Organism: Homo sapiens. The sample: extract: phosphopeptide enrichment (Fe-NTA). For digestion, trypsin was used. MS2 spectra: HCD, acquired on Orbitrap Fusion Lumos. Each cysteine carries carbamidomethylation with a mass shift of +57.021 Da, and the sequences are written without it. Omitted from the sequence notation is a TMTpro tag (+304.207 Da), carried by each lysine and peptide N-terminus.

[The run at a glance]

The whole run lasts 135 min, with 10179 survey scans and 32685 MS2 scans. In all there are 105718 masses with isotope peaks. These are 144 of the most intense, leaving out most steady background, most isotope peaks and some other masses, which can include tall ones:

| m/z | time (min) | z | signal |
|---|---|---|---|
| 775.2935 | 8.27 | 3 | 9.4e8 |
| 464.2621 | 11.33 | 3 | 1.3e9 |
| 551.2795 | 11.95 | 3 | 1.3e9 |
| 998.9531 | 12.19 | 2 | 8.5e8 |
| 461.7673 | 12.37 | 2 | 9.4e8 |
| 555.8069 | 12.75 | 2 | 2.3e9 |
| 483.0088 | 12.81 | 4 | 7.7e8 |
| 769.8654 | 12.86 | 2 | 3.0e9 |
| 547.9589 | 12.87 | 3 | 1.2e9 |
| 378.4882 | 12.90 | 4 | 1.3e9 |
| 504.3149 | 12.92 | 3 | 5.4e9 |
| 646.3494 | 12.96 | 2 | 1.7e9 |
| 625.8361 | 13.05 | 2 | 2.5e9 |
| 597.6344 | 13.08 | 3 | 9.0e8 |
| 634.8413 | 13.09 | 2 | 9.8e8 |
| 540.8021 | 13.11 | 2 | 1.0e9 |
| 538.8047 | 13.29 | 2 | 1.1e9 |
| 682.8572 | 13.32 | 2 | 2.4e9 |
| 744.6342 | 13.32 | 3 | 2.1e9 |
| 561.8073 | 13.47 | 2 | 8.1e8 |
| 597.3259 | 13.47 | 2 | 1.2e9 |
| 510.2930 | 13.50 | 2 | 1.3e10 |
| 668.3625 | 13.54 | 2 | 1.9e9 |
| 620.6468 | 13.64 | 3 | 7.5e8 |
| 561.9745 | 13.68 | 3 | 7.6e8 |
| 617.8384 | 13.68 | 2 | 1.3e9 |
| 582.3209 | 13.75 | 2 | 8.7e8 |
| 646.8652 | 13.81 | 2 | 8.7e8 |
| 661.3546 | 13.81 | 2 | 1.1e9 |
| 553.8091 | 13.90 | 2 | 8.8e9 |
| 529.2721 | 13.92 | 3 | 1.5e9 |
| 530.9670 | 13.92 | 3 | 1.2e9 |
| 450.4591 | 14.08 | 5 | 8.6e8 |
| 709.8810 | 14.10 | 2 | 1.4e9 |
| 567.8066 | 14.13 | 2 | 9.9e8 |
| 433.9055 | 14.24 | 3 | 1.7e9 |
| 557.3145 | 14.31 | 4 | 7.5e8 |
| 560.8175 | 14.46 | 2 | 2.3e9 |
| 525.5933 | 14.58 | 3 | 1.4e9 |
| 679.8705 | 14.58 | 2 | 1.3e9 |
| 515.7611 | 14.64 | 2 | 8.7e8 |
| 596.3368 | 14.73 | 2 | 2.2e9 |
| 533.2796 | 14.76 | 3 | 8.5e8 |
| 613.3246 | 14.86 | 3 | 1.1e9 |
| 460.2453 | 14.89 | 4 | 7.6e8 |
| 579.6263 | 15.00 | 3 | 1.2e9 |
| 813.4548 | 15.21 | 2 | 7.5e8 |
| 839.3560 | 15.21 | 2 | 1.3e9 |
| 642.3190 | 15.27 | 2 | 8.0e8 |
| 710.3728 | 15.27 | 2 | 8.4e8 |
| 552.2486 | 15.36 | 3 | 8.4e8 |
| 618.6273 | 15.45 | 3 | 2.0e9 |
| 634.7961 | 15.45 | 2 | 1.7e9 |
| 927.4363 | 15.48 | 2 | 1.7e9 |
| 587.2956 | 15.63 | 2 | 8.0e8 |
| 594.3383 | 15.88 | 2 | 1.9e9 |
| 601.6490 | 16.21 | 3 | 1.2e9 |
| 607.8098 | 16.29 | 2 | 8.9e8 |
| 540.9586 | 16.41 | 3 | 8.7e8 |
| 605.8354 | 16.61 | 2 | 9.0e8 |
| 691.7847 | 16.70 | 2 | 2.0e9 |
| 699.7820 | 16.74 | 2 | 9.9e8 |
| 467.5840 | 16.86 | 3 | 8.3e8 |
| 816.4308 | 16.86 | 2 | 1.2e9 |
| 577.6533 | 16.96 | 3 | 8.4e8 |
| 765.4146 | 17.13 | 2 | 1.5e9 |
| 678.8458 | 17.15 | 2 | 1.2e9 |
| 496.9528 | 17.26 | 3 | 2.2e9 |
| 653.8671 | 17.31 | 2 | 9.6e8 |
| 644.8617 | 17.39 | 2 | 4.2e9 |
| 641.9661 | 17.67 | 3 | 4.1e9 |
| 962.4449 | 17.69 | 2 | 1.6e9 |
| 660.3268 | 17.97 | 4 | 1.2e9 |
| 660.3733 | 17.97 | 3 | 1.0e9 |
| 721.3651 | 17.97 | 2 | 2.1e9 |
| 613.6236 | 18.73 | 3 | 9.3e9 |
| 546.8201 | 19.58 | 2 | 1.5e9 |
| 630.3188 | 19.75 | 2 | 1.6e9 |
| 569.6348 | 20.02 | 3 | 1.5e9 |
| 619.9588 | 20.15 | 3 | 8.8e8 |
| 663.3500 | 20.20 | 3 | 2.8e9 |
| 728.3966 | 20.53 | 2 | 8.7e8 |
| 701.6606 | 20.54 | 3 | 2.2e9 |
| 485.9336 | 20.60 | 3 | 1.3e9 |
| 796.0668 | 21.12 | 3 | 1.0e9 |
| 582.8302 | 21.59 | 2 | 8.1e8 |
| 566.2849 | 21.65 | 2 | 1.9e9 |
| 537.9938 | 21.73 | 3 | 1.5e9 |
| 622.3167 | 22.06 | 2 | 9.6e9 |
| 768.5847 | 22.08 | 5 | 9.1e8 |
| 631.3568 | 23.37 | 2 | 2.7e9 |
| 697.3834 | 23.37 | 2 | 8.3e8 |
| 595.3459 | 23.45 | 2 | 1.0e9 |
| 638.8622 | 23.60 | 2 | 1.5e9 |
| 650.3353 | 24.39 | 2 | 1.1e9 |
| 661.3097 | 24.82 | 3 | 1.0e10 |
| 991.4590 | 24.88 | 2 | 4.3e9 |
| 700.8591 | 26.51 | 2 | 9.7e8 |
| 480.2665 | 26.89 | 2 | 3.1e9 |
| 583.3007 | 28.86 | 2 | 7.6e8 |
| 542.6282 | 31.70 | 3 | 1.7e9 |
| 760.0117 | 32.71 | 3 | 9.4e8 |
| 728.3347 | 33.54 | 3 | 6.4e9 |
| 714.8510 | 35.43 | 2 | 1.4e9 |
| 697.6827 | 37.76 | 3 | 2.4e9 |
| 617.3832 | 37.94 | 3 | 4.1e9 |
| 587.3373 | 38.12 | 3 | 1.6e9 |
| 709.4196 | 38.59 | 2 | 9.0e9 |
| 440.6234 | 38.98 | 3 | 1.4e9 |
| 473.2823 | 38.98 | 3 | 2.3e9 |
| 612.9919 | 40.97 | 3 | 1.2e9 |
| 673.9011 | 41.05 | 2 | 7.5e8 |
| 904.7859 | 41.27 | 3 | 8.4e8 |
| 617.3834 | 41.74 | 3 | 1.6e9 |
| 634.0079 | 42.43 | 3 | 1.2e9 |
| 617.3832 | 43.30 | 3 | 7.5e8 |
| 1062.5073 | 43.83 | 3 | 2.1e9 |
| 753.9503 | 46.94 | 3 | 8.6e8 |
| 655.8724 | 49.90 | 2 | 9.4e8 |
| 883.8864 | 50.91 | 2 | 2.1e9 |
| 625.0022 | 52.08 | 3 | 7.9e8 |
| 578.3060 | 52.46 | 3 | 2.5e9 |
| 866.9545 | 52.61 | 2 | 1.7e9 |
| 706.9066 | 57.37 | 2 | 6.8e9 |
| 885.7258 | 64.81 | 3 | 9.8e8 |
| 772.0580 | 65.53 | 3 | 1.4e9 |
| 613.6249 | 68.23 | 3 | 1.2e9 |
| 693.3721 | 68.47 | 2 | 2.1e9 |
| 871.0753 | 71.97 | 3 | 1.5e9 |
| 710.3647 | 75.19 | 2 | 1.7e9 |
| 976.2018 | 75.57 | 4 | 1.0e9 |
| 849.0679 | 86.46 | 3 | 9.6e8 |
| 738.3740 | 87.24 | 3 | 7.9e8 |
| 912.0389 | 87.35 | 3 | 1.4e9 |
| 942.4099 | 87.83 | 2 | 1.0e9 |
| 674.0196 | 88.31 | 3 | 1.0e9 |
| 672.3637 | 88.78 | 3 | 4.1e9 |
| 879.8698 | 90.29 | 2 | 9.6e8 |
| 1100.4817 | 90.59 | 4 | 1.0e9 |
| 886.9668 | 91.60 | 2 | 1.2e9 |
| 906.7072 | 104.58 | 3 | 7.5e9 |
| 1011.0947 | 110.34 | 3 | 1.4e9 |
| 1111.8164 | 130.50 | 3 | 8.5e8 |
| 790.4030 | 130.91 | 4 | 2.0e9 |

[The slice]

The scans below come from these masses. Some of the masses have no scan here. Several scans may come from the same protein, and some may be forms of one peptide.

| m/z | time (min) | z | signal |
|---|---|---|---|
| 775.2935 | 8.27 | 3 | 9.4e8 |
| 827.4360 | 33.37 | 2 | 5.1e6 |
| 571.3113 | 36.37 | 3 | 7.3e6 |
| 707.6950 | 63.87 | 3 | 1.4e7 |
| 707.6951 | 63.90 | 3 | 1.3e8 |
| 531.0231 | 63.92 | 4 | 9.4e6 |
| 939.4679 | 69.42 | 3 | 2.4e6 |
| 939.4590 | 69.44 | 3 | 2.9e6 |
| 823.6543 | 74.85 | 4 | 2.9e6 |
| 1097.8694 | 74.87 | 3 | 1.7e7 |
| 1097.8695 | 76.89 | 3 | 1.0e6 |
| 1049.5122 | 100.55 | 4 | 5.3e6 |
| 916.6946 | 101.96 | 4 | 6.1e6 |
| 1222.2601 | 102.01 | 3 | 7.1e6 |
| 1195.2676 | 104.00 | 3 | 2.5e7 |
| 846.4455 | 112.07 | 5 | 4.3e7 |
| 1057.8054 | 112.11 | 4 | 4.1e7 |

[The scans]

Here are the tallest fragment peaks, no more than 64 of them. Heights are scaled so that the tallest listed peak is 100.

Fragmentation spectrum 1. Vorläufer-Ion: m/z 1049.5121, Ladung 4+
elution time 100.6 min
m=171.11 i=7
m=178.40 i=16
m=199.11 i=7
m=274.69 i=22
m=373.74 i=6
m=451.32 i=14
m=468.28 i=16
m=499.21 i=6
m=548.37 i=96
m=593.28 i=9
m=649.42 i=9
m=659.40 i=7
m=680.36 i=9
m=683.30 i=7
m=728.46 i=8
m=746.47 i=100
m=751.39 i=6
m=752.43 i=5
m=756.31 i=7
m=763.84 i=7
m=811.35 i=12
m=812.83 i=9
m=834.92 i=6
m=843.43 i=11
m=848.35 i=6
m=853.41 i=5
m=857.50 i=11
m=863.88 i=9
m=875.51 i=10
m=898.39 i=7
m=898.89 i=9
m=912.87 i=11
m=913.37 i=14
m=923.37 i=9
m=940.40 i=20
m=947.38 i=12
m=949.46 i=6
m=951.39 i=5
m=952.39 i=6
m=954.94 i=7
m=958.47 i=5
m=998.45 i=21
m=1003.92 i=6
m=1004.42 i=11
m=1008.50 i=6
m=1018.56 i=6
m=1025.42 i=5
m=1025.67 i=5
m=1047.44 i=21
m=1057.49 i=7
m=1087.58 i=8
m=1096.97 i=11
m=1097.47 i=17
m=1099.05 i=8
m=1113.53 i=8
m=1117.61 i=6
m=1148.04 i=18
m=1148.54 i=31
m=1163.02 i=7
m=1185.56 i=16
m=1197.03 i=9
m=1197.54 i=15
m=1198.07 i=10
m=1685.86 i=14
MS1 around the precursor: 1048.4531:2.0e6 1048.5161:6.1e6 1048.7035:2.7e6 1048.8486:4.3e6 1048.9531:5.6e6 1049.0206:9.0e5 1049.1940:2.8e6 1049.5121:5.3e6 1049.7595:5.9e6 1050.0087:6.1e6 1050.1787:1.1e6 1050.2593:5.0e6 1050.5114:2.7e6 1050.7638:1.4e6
Assigned peaks: {"internal-PT-CO": 171.11, "internal-PT": 199.11, "y2++": 274.69, "y4++": 373.74, "y1+": 451.32, "b1+": 468.28, "internal-PDTAN": 499.21, "y2+": 548.37, "b7-H3PO4++": 593.28, "y3+": 649.42, "b3+": 680.36, "y4-H2O+": 728.46, "y4+": 746.47, "y11++": 751.39, "b10-H3PO4++": 763.84, "b10++": 812.83, "y13-NH3++": 834.92, "y13++": 843.43, "b11++": 848.35, "y5-H2O+": 857.50, "b12-H3PO4++": 863.88, "y5+": 875.51, "b12++": 912.87, "b12++ iso1": 913.37, "b13-H2O++": 947.38, "b14-H2O++": 1003.92, "b14-NH3++": 1004.42, "b6-H3PO4+": 1018.56, "b15-H2O++": 1047.44, "b16-H2O++": 1096.97, "b16-NH3++": 1097.47, "b17-H3PO4++": 1113.53, "y7+": 1117.61, "b7-H3PO4+": 1185.56, "b18-H2O++": 1197.03, "b18-H2O++ iso1": 1197.54, "y13+": 1685.86}
Peptide: YPDRS(ph)LS(ph)PEDAESLSVLSVPSPDTANQEPTPK
Confidence in the match: 0.90

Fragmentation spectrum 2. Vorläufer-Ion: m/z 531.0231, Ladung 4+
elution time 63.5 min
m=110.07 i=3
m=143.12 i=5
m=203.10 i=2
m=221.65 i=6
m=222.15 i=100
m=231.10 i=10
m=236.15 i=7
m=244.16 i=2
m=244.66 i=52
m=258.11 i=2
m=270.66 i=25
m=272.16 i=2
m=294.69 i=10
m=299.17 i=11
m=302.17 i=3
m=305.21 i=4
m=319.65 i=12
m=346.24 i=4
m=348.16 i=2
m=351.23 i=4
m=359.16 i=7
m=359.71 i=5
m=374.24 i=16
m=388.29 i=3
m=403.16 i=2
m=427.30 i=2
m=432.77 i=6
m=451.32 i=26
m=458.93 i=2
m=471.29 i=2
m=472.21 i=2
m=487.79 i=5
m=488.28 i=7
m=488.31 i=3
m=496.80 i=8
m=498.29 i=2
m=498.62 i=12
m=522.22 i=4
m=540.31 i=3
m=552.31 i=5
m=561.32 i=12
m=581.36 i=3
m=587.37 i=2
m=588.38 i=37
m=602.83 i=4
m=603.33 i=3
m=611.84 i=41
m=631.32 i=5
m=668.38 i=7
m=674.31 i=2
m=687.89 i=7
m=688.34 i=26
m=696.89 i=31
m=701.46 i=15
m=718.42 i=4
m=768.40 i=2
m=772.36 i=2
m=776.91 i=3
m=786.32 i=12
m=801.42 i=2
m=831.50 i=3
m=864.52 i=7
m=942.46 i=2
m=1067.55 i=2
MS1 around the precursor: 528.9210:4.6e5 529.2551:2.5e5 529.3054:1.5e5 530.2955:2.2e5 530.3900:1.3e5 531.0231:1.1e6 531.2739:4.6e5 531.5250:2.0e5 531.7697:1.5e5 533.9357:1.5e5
Assigned peaks: {"Imm-H": 110.07, "internal-TE-CO": 203.10, "internal-TE": 231.10, "internal-EQ": 258.11, "internal-GLT": 272.16, "y2++": 294.69, "whole tag": 305.21, "y3++": 351.23, "internal-TEQ": 359.16, "y4++": 432.77, "y1+": 451.32, "b2-H3PO4+": 471.29, "b1+": 472.21, "y5-NH3++": 488.28, "y5++": 496.80, "internal-TEQY": 522.22, "y6-H2O++": 552.31, "y6++": 561.32, "y2+": 588.38, "y7-H2O++": 602.83, "y7-NH3++": 603.33, "y7++": 611.84, "b3-H3PO4+": 631.32, "y8++": 668.38, "y9-H2O++": 687.89, "b4-H3PO4+": 688.34, "y9++": 696.89, "y3+": 701.46, "y10-NH3++": 768.40, "y10++": 776.91, "b4+": 786.32, "b5-H3PO4+": 801.42, "y4+": 864.52}
Peptide: S(ph)PCGLTEQYLHK
Confidence in the match: 0.99

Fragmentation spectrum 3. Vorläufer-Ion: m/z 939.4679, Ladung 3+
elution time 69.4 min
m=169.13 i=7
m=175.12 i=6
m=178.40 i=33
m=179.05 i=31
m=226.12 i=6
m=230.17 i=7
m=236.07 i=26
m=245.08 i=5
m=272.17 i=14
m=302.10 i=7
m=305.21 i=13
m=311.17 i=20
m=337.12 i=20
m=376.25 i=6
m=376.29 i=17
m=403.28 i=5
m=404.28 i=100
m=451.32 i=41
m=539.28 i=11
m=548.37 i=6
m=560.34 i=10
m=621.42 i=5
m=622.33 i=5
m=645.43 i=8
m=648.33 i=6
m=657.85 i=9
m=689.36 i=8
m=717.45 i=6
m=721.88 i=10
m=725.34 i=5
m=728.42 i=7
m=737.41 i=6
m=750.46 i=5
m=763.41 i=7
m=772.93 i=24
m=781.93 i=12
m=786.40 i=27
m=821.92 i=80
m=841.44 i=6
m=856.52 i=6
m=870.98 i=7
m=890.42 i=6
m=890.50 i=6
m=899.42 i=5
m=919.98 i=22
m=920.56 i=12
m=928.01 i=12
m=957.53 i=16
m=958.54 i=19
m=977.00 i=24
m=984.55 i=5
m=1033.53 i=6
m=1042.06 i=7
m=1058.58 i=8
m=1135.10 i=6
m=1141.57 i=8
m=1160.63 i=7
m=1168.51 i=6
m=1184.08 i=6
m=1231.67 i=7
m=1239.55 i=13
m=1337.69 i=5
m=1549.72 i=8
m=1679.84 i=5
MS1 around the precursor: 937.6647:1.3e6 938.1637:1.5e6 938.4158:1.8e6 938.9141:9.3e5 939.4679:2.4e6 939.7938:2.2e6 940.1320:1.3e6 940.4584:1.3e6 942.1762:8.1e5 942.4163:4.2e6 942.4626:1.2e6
Assigned peaks: {"y1+": 179.05, "internal-PQ": 226.12, "y2+": 236.07, "internal-DE": 245.08, "internal-DEG": 302.10, "whole tag": 305.21, "internal-PVN": 311.17, "y3+": 337.12, "a1+": 376.29, "b1+": 404.28, "internal-PVNID": 539.28, "b8++": 622.33, "b9++": 657.85, "b10++": 721.88, "b11-H3PO4++": 737.41, "b12-H3PO4++": 772.93, "b11++": 786.40, "b12++": 821.92, "b14-H3PO4++": 870.98, "b14++": 919.98, "b6-H3PO4+": 920.56, "b15-H3PO4++": 928.01, "b15++": 977.00, "b16-H3PO4++": 984.55, "b16++": 1033.53, "b17-H3PO4++": 1042.06, "b19-H3PO4++": 1135.10, "b19++": 1184.08}
Peptide: VPPPRS(ph)PQAQEAPVNIDEGLTGC
Confidence in the match: 0.90

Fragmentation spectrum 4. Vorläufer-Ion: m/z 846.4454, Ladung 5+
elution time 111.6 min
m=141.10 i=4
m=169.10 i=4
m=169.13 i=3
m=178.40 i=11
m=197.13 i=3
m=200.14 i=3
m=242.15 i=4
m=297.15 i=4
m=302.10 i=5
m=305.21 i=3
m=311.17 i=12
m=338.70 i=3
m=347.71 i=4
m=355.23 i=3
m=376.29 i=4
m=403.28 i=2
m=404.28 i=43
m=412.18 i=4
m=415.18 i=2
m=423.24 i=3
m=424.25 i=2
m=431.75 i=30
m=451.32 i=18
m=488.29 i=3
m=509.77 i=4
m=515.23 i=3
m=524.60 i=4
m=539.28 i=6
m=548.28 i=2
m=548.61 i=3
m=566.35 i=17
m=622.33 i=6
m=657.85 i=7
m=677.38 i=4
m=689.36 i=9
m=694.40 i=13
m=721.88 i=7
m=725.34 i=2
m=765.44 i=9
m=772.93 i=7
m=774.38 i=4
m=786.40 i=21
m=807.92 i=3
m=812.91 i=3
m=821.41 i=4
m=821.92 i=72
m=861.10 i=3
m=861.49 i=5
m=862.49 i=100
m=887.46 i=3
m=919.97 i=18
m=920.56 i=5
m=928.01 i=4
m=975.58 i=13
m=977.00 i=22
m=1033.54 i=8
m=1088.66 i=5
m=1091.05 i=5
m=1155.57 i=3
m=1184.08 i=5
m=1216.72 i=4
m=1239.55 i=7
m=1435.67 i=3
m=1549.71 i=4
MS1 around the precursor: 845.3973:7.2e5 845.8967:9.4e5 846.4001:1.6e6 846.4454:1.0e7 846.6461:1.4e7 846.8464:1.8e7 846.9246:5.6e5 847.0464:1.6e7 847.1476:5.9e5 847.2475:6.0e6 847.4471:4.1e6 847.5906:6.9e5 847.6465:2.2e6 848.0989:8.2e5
Relative to scan 3, this peptide measures about 1411.81 Da heavier. The peaks in common include that scan's b9++, b10++, b11++, b12++, b14++, b15++, b16++ and b19++.
Assigned peaks: {"internal-AP-CO": 141.10, "internal-AP": 169.10, "internal-PV-CO": 169.13, "internal-PV": 197.13, "internal-IQ": 242.15, "internal-PQA": 297.15, "internal-DEG": 302.10, "whole tag": 305.21, "internal-PVN": 311.17, "y3-H2O++": 338.70, "y3++": 347.71, "internal-IQL": 355.23, "a1+": 376.29, "b1+": 404.28, "internal-PAQD": 412.18, "internal-IDEG": 415.18, "y5-NH3++": 423.24, "internal-PVNI": 424.25, "y5++": 431.75, "y1+": 451.32, "y6++": 488.29, "b6++": 509.77, "internal-PVNID": 539.28, "y2+": 566.35, "b8++": 622.33, "b9++": 657.85, "y3-NH3+": 677.38, "y3+": 694.40, "b10++": 721.88, "y4+": 765.44, "b12-H3PO4++": 772.93, "b11++": 786.40, "b12-H2O++": 812.91, "b12++": 821.92, "y5+": 862.49, "b14++": 919.97, "b6-H3PO4+": 920.56, "b15-H3PO4++": 928.01, "y6+": 975.58, "b15++": 977.00, "b16++": 1033.54, "y7+": 1088.66, "b17++": 1091.05, "b18++": 1155.57, "b19++": 1184.08, "y8+": 1216.72}
Peptide: VPPPRS(ph)PQAQEAPVNIDEGLTGCTIQLLPAQDK
Confidence in the match: 0.99

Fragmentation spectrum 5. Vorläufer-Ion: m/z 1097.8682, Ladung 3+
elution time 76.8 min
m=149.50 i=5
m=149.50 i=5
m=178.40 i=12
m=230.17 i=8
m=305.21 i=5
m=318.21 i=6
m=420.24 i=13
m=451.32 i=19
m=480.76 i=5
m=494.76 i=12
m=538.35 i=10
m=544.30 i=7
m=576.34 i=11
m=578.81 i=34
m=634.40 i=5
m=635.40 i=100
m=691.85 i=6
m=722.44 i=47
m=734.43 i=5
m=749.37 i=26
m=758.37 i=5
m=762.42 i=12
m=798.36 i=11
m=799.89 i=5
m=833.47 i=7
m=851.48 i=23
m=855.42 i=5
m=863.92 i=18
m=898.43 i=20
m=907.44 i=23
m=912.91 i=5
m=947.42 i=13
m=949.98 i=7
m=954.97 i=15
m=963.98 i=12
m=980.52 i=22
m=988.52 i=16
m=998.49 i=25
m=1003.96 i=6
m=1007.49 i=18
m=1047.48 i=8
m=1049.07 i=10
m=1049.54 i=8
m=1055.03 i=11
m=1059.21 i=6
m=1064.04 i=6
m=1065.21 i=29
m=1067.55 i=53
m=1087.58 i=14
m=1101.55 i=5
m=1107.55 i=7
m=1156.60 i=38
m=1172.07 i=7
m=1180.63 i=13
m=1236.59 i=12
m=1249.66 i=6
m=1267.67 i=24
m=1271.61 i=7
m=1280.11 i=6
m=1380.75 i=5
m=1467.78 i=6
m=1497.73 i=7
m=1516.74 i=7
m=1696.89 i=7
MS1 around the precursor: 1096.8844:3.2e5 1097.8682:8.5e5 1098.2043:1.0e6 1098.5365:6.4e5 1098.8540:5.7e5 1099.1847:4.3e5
Assigned peaks: {"whole tag": 305.21, "y3++": 318.21, "b1+": 420.24, "y1+": 451.32, "b5++": 494.76, "y2+": 538.35, "b6++": 544.30, "b2+": 576.34, "b7-H3PO4++": 578.81, "y3+": 635.40, "b9-H3PO4++": 691.85, "y4+": 722.44, "a3+": 734.43, "b10-H3PO4++": 749.37, "b3+": 762.42, "b10++": 798.36, "b11-H3PO4++": 799.89, "y5-H2O+": 833.47, "y5+": 851.48, "b12-H3PO4++": 863.92, "b13-H3PO4++": 907.44, "b12++": 912.91, "b13-H2O++": 947.42, "b14-H3PO4++": 963.98, "y6+": 980.52, "b5+": 988.52, "b14-H2O++": 1003.96, "b15-H3PO4++": 1007.49, "b15-H2O++": 1047.48, "y7-H2O+": 1049.54, "b16-H3PO4++": 1064.04, "parent-H3PO4+++": 1065.21, "y7+": 1067.55, "b6+": 1087.58, "b17-H3PO4++": 1107.55, "b7-H3PO4+": 1156.60, "b18-H3PO4++": 1172.07, "y8+": 1180.63, "y9-H2O+": 1249.66, "y9+": 1267.67, "b20-H3PO4++": 1280.11, "y10+": 1380.75, "y11+": 1467.78, "b10-H3PO4+": 1497.73, "y13+": 1696.89}
Peptide: DRWPEVS(ph)PEDTQSLSLSEESPSK
Confidence in the match: 0.99

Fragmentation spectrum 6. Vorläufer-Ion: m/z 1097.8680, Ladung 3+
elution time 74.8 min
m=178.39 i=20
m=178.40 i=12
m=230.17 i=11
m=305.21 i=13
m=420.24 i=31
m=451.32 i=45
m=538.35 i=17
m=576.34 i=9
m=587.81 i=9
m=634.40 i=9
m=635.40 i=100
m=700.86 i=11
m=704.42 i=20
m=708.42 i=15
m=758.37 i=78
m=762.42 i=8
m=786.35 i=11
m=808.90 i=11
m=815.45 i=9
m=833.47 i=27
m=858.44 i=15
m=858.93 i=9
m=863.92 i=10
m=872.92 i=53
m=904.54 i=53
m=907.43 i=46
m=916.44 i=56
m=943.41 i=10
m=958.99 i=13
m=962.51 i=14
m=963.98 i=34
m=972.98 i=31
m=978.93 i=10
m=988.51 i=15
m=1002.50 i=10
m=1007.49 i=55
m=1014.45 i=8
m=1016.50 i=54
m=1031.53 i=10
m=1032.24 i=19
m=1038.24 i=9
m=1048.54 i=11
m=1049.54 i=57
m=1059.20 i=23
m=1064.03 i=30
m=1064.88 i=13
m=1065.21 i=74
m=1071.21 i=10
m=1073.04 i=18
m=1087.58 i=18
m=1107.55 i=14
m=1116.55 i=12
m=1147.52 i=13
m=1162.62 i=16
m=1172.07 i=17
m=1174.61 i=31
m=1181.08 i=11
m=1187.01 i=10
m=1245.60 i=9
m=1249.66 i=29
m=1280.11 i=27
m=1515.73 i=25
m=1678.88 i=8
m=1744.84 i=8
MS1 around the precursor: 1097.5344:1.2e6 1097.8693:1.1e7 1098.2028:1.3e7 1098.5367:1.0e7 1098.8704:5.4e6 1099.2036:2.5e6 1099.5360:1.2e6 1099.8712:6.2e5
Same precursor as scan 5, but 2 min earlier. A modification may sit on another residue here, which would move the fragments between the two sites. The peaks in common include that scan's b1+, b2+, b3+, b5+, b6+, y1+, y2+ and y3+.
Assigned peaks: {"whole tag": 305.21, "b1+": 420.24, "y1+": 451.32, "y2+": 538.35, "b2+": 576.34, "b7++": 587.81, "y3+": 635.40, "b9++": 700.86, "y4-H3PO4+": 704.42, "b10++": 758.37, "b3+": 762.42, "b11++": 808.90, "y5-H3PO4+": 833.47, "b12-H2O++": 863.92, "b12++": 872.92, "b13-H2O++": 907.43, "b13++": 916.44, "y6-H3PO4+": 962.51, "b14-H2O++": 963.98, "b14++": 972.98, "b5+": 988.51, "b15-H2O++": 1007.49, "b15++": 1016.50, "y7-H3PO4+": 1049.54, "b16-H2O++": 1064.03, "parent-H3PO4+++": 1065.21, "b16++": 1073.04, "b6+": 1087.58, "b17-H2O++": 1107.55, "b17++": 1116.55, "y7+": 1147.52, "y8-H3PO4+": 1162.62, "b18-H2O++": 1172.07, "b7+": 1174.61, "b18++": 1181.08, "b19++": 1245.60, "y9-H3PO4+": 1249.66, "b20-H3PO4++": 1280.11, "b10+": 1515.73, "y13-H3PO4+": 1678.88, "b12+": 1744.84}
Peptide: DRWPEVSPEDTQSLSLSEES(ph)PSK
Confidence in the match: 0.99

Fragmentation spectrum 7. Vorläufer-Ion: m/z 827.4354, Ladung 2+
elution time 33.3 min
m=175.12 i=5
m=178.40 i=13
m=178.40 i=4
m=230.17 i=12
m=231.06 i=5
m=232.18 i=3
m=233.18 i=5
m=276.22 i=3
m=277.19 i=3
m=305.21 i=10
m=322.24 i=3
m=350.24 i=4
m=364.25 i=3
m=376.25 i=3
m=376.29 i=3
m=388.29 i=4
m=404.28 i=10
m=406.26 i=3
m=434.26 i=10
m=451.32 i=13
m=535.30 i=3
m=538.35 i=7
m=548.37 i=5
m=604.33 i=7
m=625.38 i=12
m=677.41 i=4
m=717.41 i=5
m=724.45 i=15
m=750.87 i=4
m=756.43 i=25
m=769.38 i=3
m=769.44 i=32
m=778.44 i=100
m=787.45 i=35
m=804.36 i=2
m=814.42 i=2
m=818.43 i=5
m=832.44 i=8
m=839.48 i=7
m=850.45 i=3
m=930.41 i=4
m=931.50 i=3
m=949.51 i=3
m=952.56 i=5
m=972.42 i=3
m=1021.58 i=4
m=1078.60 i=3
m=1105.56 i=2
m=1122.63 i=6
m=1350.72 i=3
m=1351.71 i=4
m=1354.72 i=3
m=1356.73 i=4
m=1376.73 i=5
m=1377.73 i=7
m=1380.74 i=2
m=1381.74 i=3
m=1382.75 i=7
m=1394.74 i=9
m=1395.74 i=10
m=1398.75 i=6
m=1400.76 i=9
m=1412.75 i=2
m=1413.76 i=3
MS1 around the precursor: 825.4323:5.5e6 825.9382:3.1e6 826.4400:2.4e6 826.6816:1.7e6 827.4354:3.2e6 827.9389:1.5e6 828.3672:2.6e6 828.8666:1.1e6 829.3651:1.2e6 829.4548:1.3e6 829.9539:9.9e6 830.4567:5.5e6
Assigned peaks: {"whole tag": 305.21, "a1+": 406.26, "b1+": 434.26, "y1+": 451.32, "b2+": 535.30, "y2+": 538.35, "b3-H3PO4+": 604.33, "y3+": 625.38, "b4-H3PO4+": 717.41, "y4+": 724.45, "parent-H3PO4++": 778.44, "parent-H2O++": 818.43, "b5-H3PO4+": 832.44, "y5+": 839.48, "b5+": 930.41, "b6-H3PO4+": 931.50, "y6+": 952.56, "y7-H3PO4+": 1021.58, "b8-H3PO4+": 1105.56, "y8-H3PO4+": 1122.63}
Peptide: ETS(ph)LDVSSK
Confidence in the match: 0.99

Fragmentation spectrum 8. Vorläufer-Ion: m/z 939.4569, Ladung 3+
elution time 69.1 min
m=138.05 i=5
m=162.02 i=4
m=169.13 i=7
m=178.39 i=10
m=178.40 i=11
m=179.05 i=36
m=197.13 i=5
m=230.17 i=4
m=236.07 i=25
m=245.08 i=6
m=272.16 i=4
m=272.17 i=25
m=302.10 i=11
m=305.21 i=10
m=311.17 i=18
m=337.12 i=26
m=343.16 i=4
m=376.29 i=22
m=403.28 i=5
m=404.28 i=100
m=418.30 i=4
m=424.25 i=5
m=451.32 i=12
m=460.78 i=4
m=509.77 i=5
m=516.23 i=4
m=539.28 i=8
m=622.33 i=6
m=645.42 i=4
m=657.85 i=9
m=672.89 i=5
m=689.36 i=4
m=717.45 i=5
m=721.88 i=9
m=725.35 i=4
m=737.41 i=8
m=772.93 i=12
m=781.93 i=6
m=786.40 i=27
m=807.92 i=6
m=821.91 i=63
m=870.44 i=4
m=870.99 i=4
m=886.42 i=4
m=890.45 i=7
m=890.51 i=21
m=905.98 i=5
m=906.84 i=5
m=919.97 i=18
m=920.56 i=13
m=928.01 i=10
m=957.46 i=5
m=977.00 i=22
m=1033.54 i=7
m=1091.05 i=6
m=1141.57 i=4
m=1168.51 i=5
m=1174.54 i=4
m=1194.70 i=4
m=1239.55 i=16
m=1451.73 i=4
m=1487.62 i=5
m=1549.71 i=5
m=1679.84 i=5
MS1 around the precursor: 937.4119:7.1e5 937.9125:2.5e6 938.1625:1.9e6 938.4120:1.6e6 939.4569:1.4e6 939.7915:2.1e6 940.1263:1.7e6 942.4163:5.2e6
Same precursor as scan 3 and at about the same time. The peaks in common include scan 3's b11++, b12++, b14++, b15++, b16++, y1+, y2+ and y3+.
Assigned peaks: {"internal-PV-CO": 169.13, "y1+": 179.05, "internal-PV": 197.13, "y2+": 236.07, "internal-DE": 245.08, "internal-GLT": 272.16, "internal-DEG": 302.10, "whole tag": 305.21, "internal-PVN": 311.17, "y3+": 337.12, "internal-NID": 343.16, "a1+": 376.29, "b1+": 404.28, "internal-PVNI": 424.25, "b6-H3PO4++": 460.78, "b6++": 509.77, "internal-PVNID": 539.28, "b8++": 622.33, "b9++": 657.85, "b10-H3PO4++": 672.89, "b10++": 721.88, "b11-H3PO4++": 737.41, "b12-H3PO4++": 772.93, "b11++": 786.40, "b12++": 821.91, "b13++": 870.44, "b14-H3PO4++": 870.99, "b14++": 919.97, "b6-H3PO4+": 920.56, "b15-H3PO4++": 928.01, "b15++": 977.00, "b16++": 1033.54, "b17++": 1091.05, "y11+": 1174.54}
Peptide: VPPPRS(ph)PQAQEAPVNIDEGLTGC
Confidence in the match: 0.99

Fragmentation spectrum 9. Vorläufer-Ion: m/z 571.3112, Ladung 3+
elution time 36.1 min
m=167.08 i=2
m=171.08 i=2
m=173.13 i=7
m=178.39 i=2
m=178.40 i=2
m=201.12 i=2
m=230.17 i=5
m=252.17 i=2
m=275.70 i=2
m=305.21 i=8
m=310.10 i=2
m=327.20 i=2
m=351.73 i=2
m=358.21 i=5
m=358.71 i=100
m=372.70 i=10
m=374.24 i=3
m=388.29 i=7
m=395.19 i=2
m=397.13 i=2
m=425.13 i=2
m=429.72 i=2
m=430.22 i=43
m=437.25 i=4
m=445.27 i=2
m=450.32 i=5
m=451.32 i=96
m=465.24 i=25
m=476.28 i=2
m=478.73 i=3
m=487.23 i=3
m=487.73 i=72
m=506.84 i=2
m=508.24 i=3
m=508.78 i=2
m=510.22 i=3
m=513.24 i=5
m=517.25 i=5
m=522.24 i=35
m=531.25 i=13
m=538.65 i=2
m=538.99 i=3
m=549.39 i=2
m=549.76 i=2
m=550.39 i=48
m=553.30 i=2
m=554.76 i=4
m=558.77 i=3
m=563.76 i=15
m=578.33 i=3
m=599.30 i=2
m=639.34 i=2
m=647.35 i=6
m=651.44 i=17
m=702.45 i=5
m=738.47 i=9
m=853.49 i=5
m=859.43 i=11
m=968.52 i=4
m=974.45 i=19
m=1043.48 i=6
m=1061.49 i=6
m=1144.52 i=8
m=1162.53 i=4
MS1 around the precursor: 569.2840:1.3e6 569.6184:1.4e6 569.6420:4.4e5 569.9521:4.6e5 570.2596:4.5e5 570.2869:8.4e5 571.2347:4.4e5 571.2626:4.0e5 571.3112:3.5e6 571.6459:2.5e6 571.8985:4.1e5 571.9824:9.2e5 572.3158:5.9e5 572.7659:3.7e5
Assigned peaks: {"y2++": 275.70, "whole tag": 305.21, "internal-LS(-h2o)PD": 395.19, "internal-S(-h2o)PDD": 397.13, "a1+": 437.25, "y1+": 451.32, "b1+": 465.24, "y2+": 550.39, "b2+": 578.33, "b3+": 647.35, "y3+": 651.44, "y4+": 738.47, "y5+": 853.49, "b5+": 859.43, "y6+": 968.52, "b6+": 974.45, "b7-H2O+": 1043.48, "b7+": 1061.49, "b8-H2O+": 1144.52, "b8+": 1162.53}
Peptide: CLS(-h2o)PDDSTVK
Confidence in the match: 0.90

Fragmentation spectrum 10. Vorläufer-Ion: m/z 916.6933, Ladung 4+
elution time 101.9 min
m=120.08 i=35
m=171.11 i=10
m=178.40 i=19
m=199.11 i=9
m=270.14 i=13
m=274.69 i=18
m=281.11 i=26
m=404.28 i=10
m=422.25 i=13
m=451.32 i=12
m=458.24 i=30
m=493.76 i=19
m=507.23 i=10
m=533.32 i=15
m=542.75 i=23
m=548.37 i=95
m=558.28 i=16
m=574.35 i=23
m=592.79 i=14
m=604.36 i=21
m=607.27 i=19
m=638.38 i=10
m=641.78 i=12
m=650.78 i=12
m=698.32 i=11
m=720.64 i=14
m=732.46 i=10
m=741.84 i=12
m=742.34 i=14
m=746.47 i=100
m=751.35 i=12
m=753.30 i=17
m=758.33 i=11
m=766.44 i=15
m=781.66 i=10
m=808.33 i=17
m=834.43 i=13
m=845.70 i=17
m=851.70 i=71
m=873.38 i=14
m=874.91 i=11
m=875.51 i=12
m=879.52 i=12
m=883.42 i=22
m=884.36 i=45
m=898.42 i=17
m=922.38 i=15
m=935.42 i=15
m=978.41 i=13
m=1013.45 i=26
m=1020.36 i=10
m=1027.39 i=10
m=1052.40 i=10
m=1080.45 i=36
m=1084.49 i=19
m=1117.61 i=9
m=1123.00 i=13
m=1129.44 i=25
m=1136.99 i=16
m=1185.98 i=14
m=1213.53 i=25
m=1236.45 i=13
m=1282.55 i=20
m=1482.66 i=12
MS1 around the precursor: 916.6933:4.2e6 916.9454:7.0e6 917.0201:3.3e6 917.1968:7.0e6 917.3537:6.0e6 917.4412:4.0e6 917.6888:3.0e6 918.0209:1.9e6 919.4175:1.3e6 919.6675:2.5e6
Against scan 1, the neutral mass is about 531.28 Da lighter. The peaks in common include that scan's y1+, y2+, y2++, y4+, y5+ and y7+.
Assigned peaks: {"y2++": 274.69, "y1+": 451.32, "y2+": 548.37, "b3-H3PO4+": 574.35, "y4+": 746.47, "y13-H2O++": 834.43, "y5+": 875.51, "b5+": 898.42, "b6+": 1013.45, "b7+": 1084.49, "y7+": 1117.61, "b8+": 1213.53, "b9-H3PO4+": 1282.55, "b11-H3PO4+": 1482.66}
Peptide: SLS(ph)PEDAES(ph)LSVLSVPSPDTANQEPTPK
Confidence in the match: 0.50
Alternative assignments: SLS(ph)PEDAESLSVLSVPS(ph)PDTANQEPTPK 0.25; S(ph)LSPEDAES(ph)LSVLSVPSPDTANQEPTPK 0.05; SLS(ph)PEDAESLS(ph)VLSVPSPDTANQEPTPK 0.05; other 0.15

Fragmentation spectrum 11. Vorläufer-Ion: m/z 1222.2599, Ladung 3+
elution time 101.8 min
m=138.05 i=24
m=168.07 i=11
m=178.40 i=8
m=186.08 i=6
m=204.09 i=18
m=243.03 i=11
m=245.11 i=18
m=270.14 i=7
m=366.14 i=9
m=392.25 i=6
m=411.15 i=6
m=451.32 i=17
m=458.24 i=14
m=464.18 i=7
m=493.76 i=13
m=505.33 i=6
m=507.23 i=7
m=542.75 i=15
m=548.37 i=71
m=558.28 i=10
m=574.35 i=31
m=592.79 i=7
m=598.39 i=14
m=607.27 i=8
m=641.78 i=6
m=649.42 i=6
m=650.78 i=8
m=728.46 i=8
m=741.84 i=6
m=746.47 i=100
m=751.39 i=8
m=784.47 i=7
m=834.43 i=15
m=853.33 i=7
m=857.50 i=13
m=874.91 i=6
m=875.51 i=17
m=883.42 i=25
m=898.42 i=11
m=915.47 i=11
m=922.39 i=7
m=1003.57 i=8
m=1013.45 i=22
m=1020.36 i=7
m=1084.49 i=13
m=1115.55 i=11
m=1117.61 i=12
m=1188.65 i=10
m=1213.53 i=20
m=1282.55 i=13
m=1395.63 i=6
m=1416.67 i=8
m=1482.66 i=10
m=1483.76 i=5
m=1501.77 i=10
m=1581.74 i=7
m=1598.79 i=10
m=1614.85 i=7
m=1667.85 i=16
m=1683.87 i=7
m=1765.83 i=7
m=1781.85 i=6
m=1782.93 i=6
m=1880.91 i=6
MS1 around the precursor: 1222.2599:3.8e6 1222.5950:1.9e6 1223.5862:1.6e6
Assigned peaks: {"b1+": 392.25, "y1+": 451.32, "b2+": 505.33, "y2+": 548.37, "b3-H3PO4+": 574.35, "y3+": 649.42, "y4-H2O+": 728.46, "y4+": 746.47, "y11++": 751.39, "y13-H3PO4++": 834.43, "y5-H2O+": 857.50, "y13-NH3++": 874.91, "y5+": 875.51, "y13++": 883.42, "b5+": 898.42, "b6-H3PO4+": 915.47, "y6+": 1003.57, "b6+": 1013.45, "b7+": 1084.49, "b8-H3PO4+": 1115.55, "y7+": 1117.61, "y8+": 1188.65, "b8+": 1213.53, "b9-H2O+": 1282.55, "b10-H2O+": 1395.63, "b11-H2O+": 1482.66, "y11-H2O+": 1483.76, "y11+": 1501.77, "b12-H2O+": 1581.74, "b13-H3PO4+": 1614.85, "y13-H3PO4+": 1667.85, "y13+": 1765.83, "b14-H2O+": 1781.85, "b15-H2O+": 1880.91}
Peptide: SLS(ph)PEDAESLSVLSVPS(ph)PDTANQEPTPK at M+1
Confidence in the match: 0.80
Alternative assignments: SLS(ph)PEDAESLSVLSVPSPDT(ph)ANQEPTPK at M+1 0.15

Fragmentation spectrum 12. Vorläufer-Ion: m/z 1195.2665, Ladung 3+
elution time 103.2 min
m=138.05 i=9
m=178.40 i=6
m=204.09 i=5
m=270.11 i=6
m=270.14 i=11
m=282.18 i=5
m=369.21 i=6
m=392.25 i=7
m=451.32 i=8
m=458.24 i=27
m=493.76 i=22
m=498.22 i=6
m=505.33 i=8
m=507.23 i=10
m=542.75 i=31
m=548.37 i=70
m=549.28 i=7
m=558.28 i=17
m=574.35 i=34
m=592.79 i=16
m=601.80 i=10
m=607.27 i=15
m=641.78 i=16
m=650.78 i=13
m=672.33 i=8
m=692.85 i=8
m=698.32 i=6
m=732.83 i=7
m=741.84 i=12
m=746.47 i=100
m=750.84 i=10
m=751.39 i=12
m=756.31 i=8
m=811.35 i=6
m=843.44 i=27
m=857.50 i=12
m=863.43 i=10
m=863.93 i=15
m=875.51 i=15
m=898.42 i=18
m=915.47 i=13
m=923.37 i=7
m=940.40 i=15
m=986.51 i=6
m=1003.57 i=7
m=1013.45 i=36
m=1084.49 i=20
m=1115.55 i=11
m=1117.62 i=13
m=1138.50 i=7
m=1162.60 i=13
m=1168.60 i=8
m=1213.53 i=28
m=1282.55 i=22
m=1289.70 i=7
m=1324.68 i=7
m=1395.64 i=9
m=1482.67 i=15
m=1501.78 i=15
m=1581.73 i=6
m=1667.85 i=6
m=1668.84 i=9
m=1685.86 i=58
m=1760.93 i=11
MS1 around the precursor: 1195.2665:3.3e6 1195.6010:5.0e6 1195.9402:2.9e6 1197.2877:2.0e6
Against scan 1, the neutral mass is about 611.24 Da lighter. Recurring here: that scan's y1+, y2+, y4+, y5+, y7+, y11++, y13+ and y13++.
Assigned peaks: {"b1+": 392.25, "y1+": 451.32, "internal-PSPDT": 498.22, "b2+": 505.33, "y2+": 548.37, "b3-H3PO4+": 574.35, "b3+": 672.33, "y4+": 746.47, "y11++": 751.39, "y13++": 843.44, "y5-H2O+": 857.50, "y5+": 875.51, "b5+": 898.42, "b6-H3PO4+": 915.47, "b7-H3PO4+": 986.51, "y6+": 1003.57, "b6+": 1013.45, "b7+": 1084.49, "b8-H3PO4+": 1115.55, "y7+": 1117.62, "parent-H3PO4+++": 1162.60, "b8+": 1213.53, "b9-H2O+": 1282.55, "y9+": 1289.70, "b10-H2O+": 1395.64, "b11-H2O+": 1482.67, "y11+": 1501.78, "b12-H2O+": 1581.73, "y13-H2O+": 1667.85, "y13-NH3+": 1668.84, "y13+": 1685.86}
Peptide: SLS(ph)PEDAESLSVLSVPSPDTANQEPTPK
Confidence in the match: 0.99

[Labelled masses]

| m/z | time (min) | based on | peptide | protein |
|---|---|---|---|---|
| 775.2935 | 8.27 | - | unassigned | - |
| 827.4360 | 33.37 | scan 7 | ETS(ph)LDVSSK | MAP1A |
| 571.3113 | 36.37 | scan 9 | CLS(-h2o)PDDSTVK | MAP1A |
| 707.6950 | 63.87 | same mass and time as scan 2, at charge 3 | S(ph)PCGLTEQYLHK | MAP1A |
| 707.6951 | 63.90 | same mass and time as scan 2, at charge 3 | S(ph)PCGLTEQYLHK | MAP1A |
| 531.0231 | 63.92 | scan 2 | S(ph)PCGLTEQYLHK | MAP1A |
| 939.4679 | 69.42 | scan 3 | VPPPRS(ph)PQAQEAPVNIDEGLTGC | MAP1A |
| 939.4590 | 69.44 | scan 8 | VPPPRS(ph)PQAQEAPVNIDEGLTGC | MAP1A |
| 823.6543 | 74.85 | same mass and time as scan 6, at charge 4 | DRWPEVSPEDTQSLSLSEES(ph)PSK | MAP1A |
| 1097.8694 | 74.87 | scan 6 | DRWPEVSPEDTQSLSLSEES(ph)PSK | MAP1A |
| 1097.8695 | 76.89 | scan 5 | DRWPEVS(ph)PEDTQSLSLSEESPSK | MAP1A |
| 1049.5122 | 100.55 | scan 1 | YPDRS(ph)LS(ph)PEDAESLSVLSVPSPDTANQEPTPK | MAP1A |
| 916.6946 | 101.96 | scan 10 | SLS(ph)PEDAES(ph)LSVLSVPSPDTANQEPTPK (site uncertain) | MAP1A |
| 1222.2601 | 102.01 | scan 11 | SLS(ph)PEDAESLSVLSVPS(ph)PDTANQEPTPK at M+1 (site uncertain) | MAP1A |
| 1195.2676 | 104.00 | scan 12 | SLS(ph)PEDAESLSVLSVPSPDTANQEPTPK | MAP1A |
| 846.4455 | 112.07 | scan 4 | VPPPRS(ph)PQAQEAPVNIDEGLTGCTIQLLPAQDK | MAP1A |
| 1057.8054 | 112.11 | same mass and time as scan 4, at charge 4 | VPPPRS(ph)PQAQEAPVNIDEGLTGCTIQLLPAQDK | MAP1A |

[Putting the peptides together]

- Scans 1, 2, 3, 4, 5, 6, 7, 8, 9, 10, 11 and 12: 8 peptides of Microtubule-associated protein 1A (MAP1A, P78559). These scans cover residues 984-993, 1064-1096 and 1140-1215 of its 2803 residues.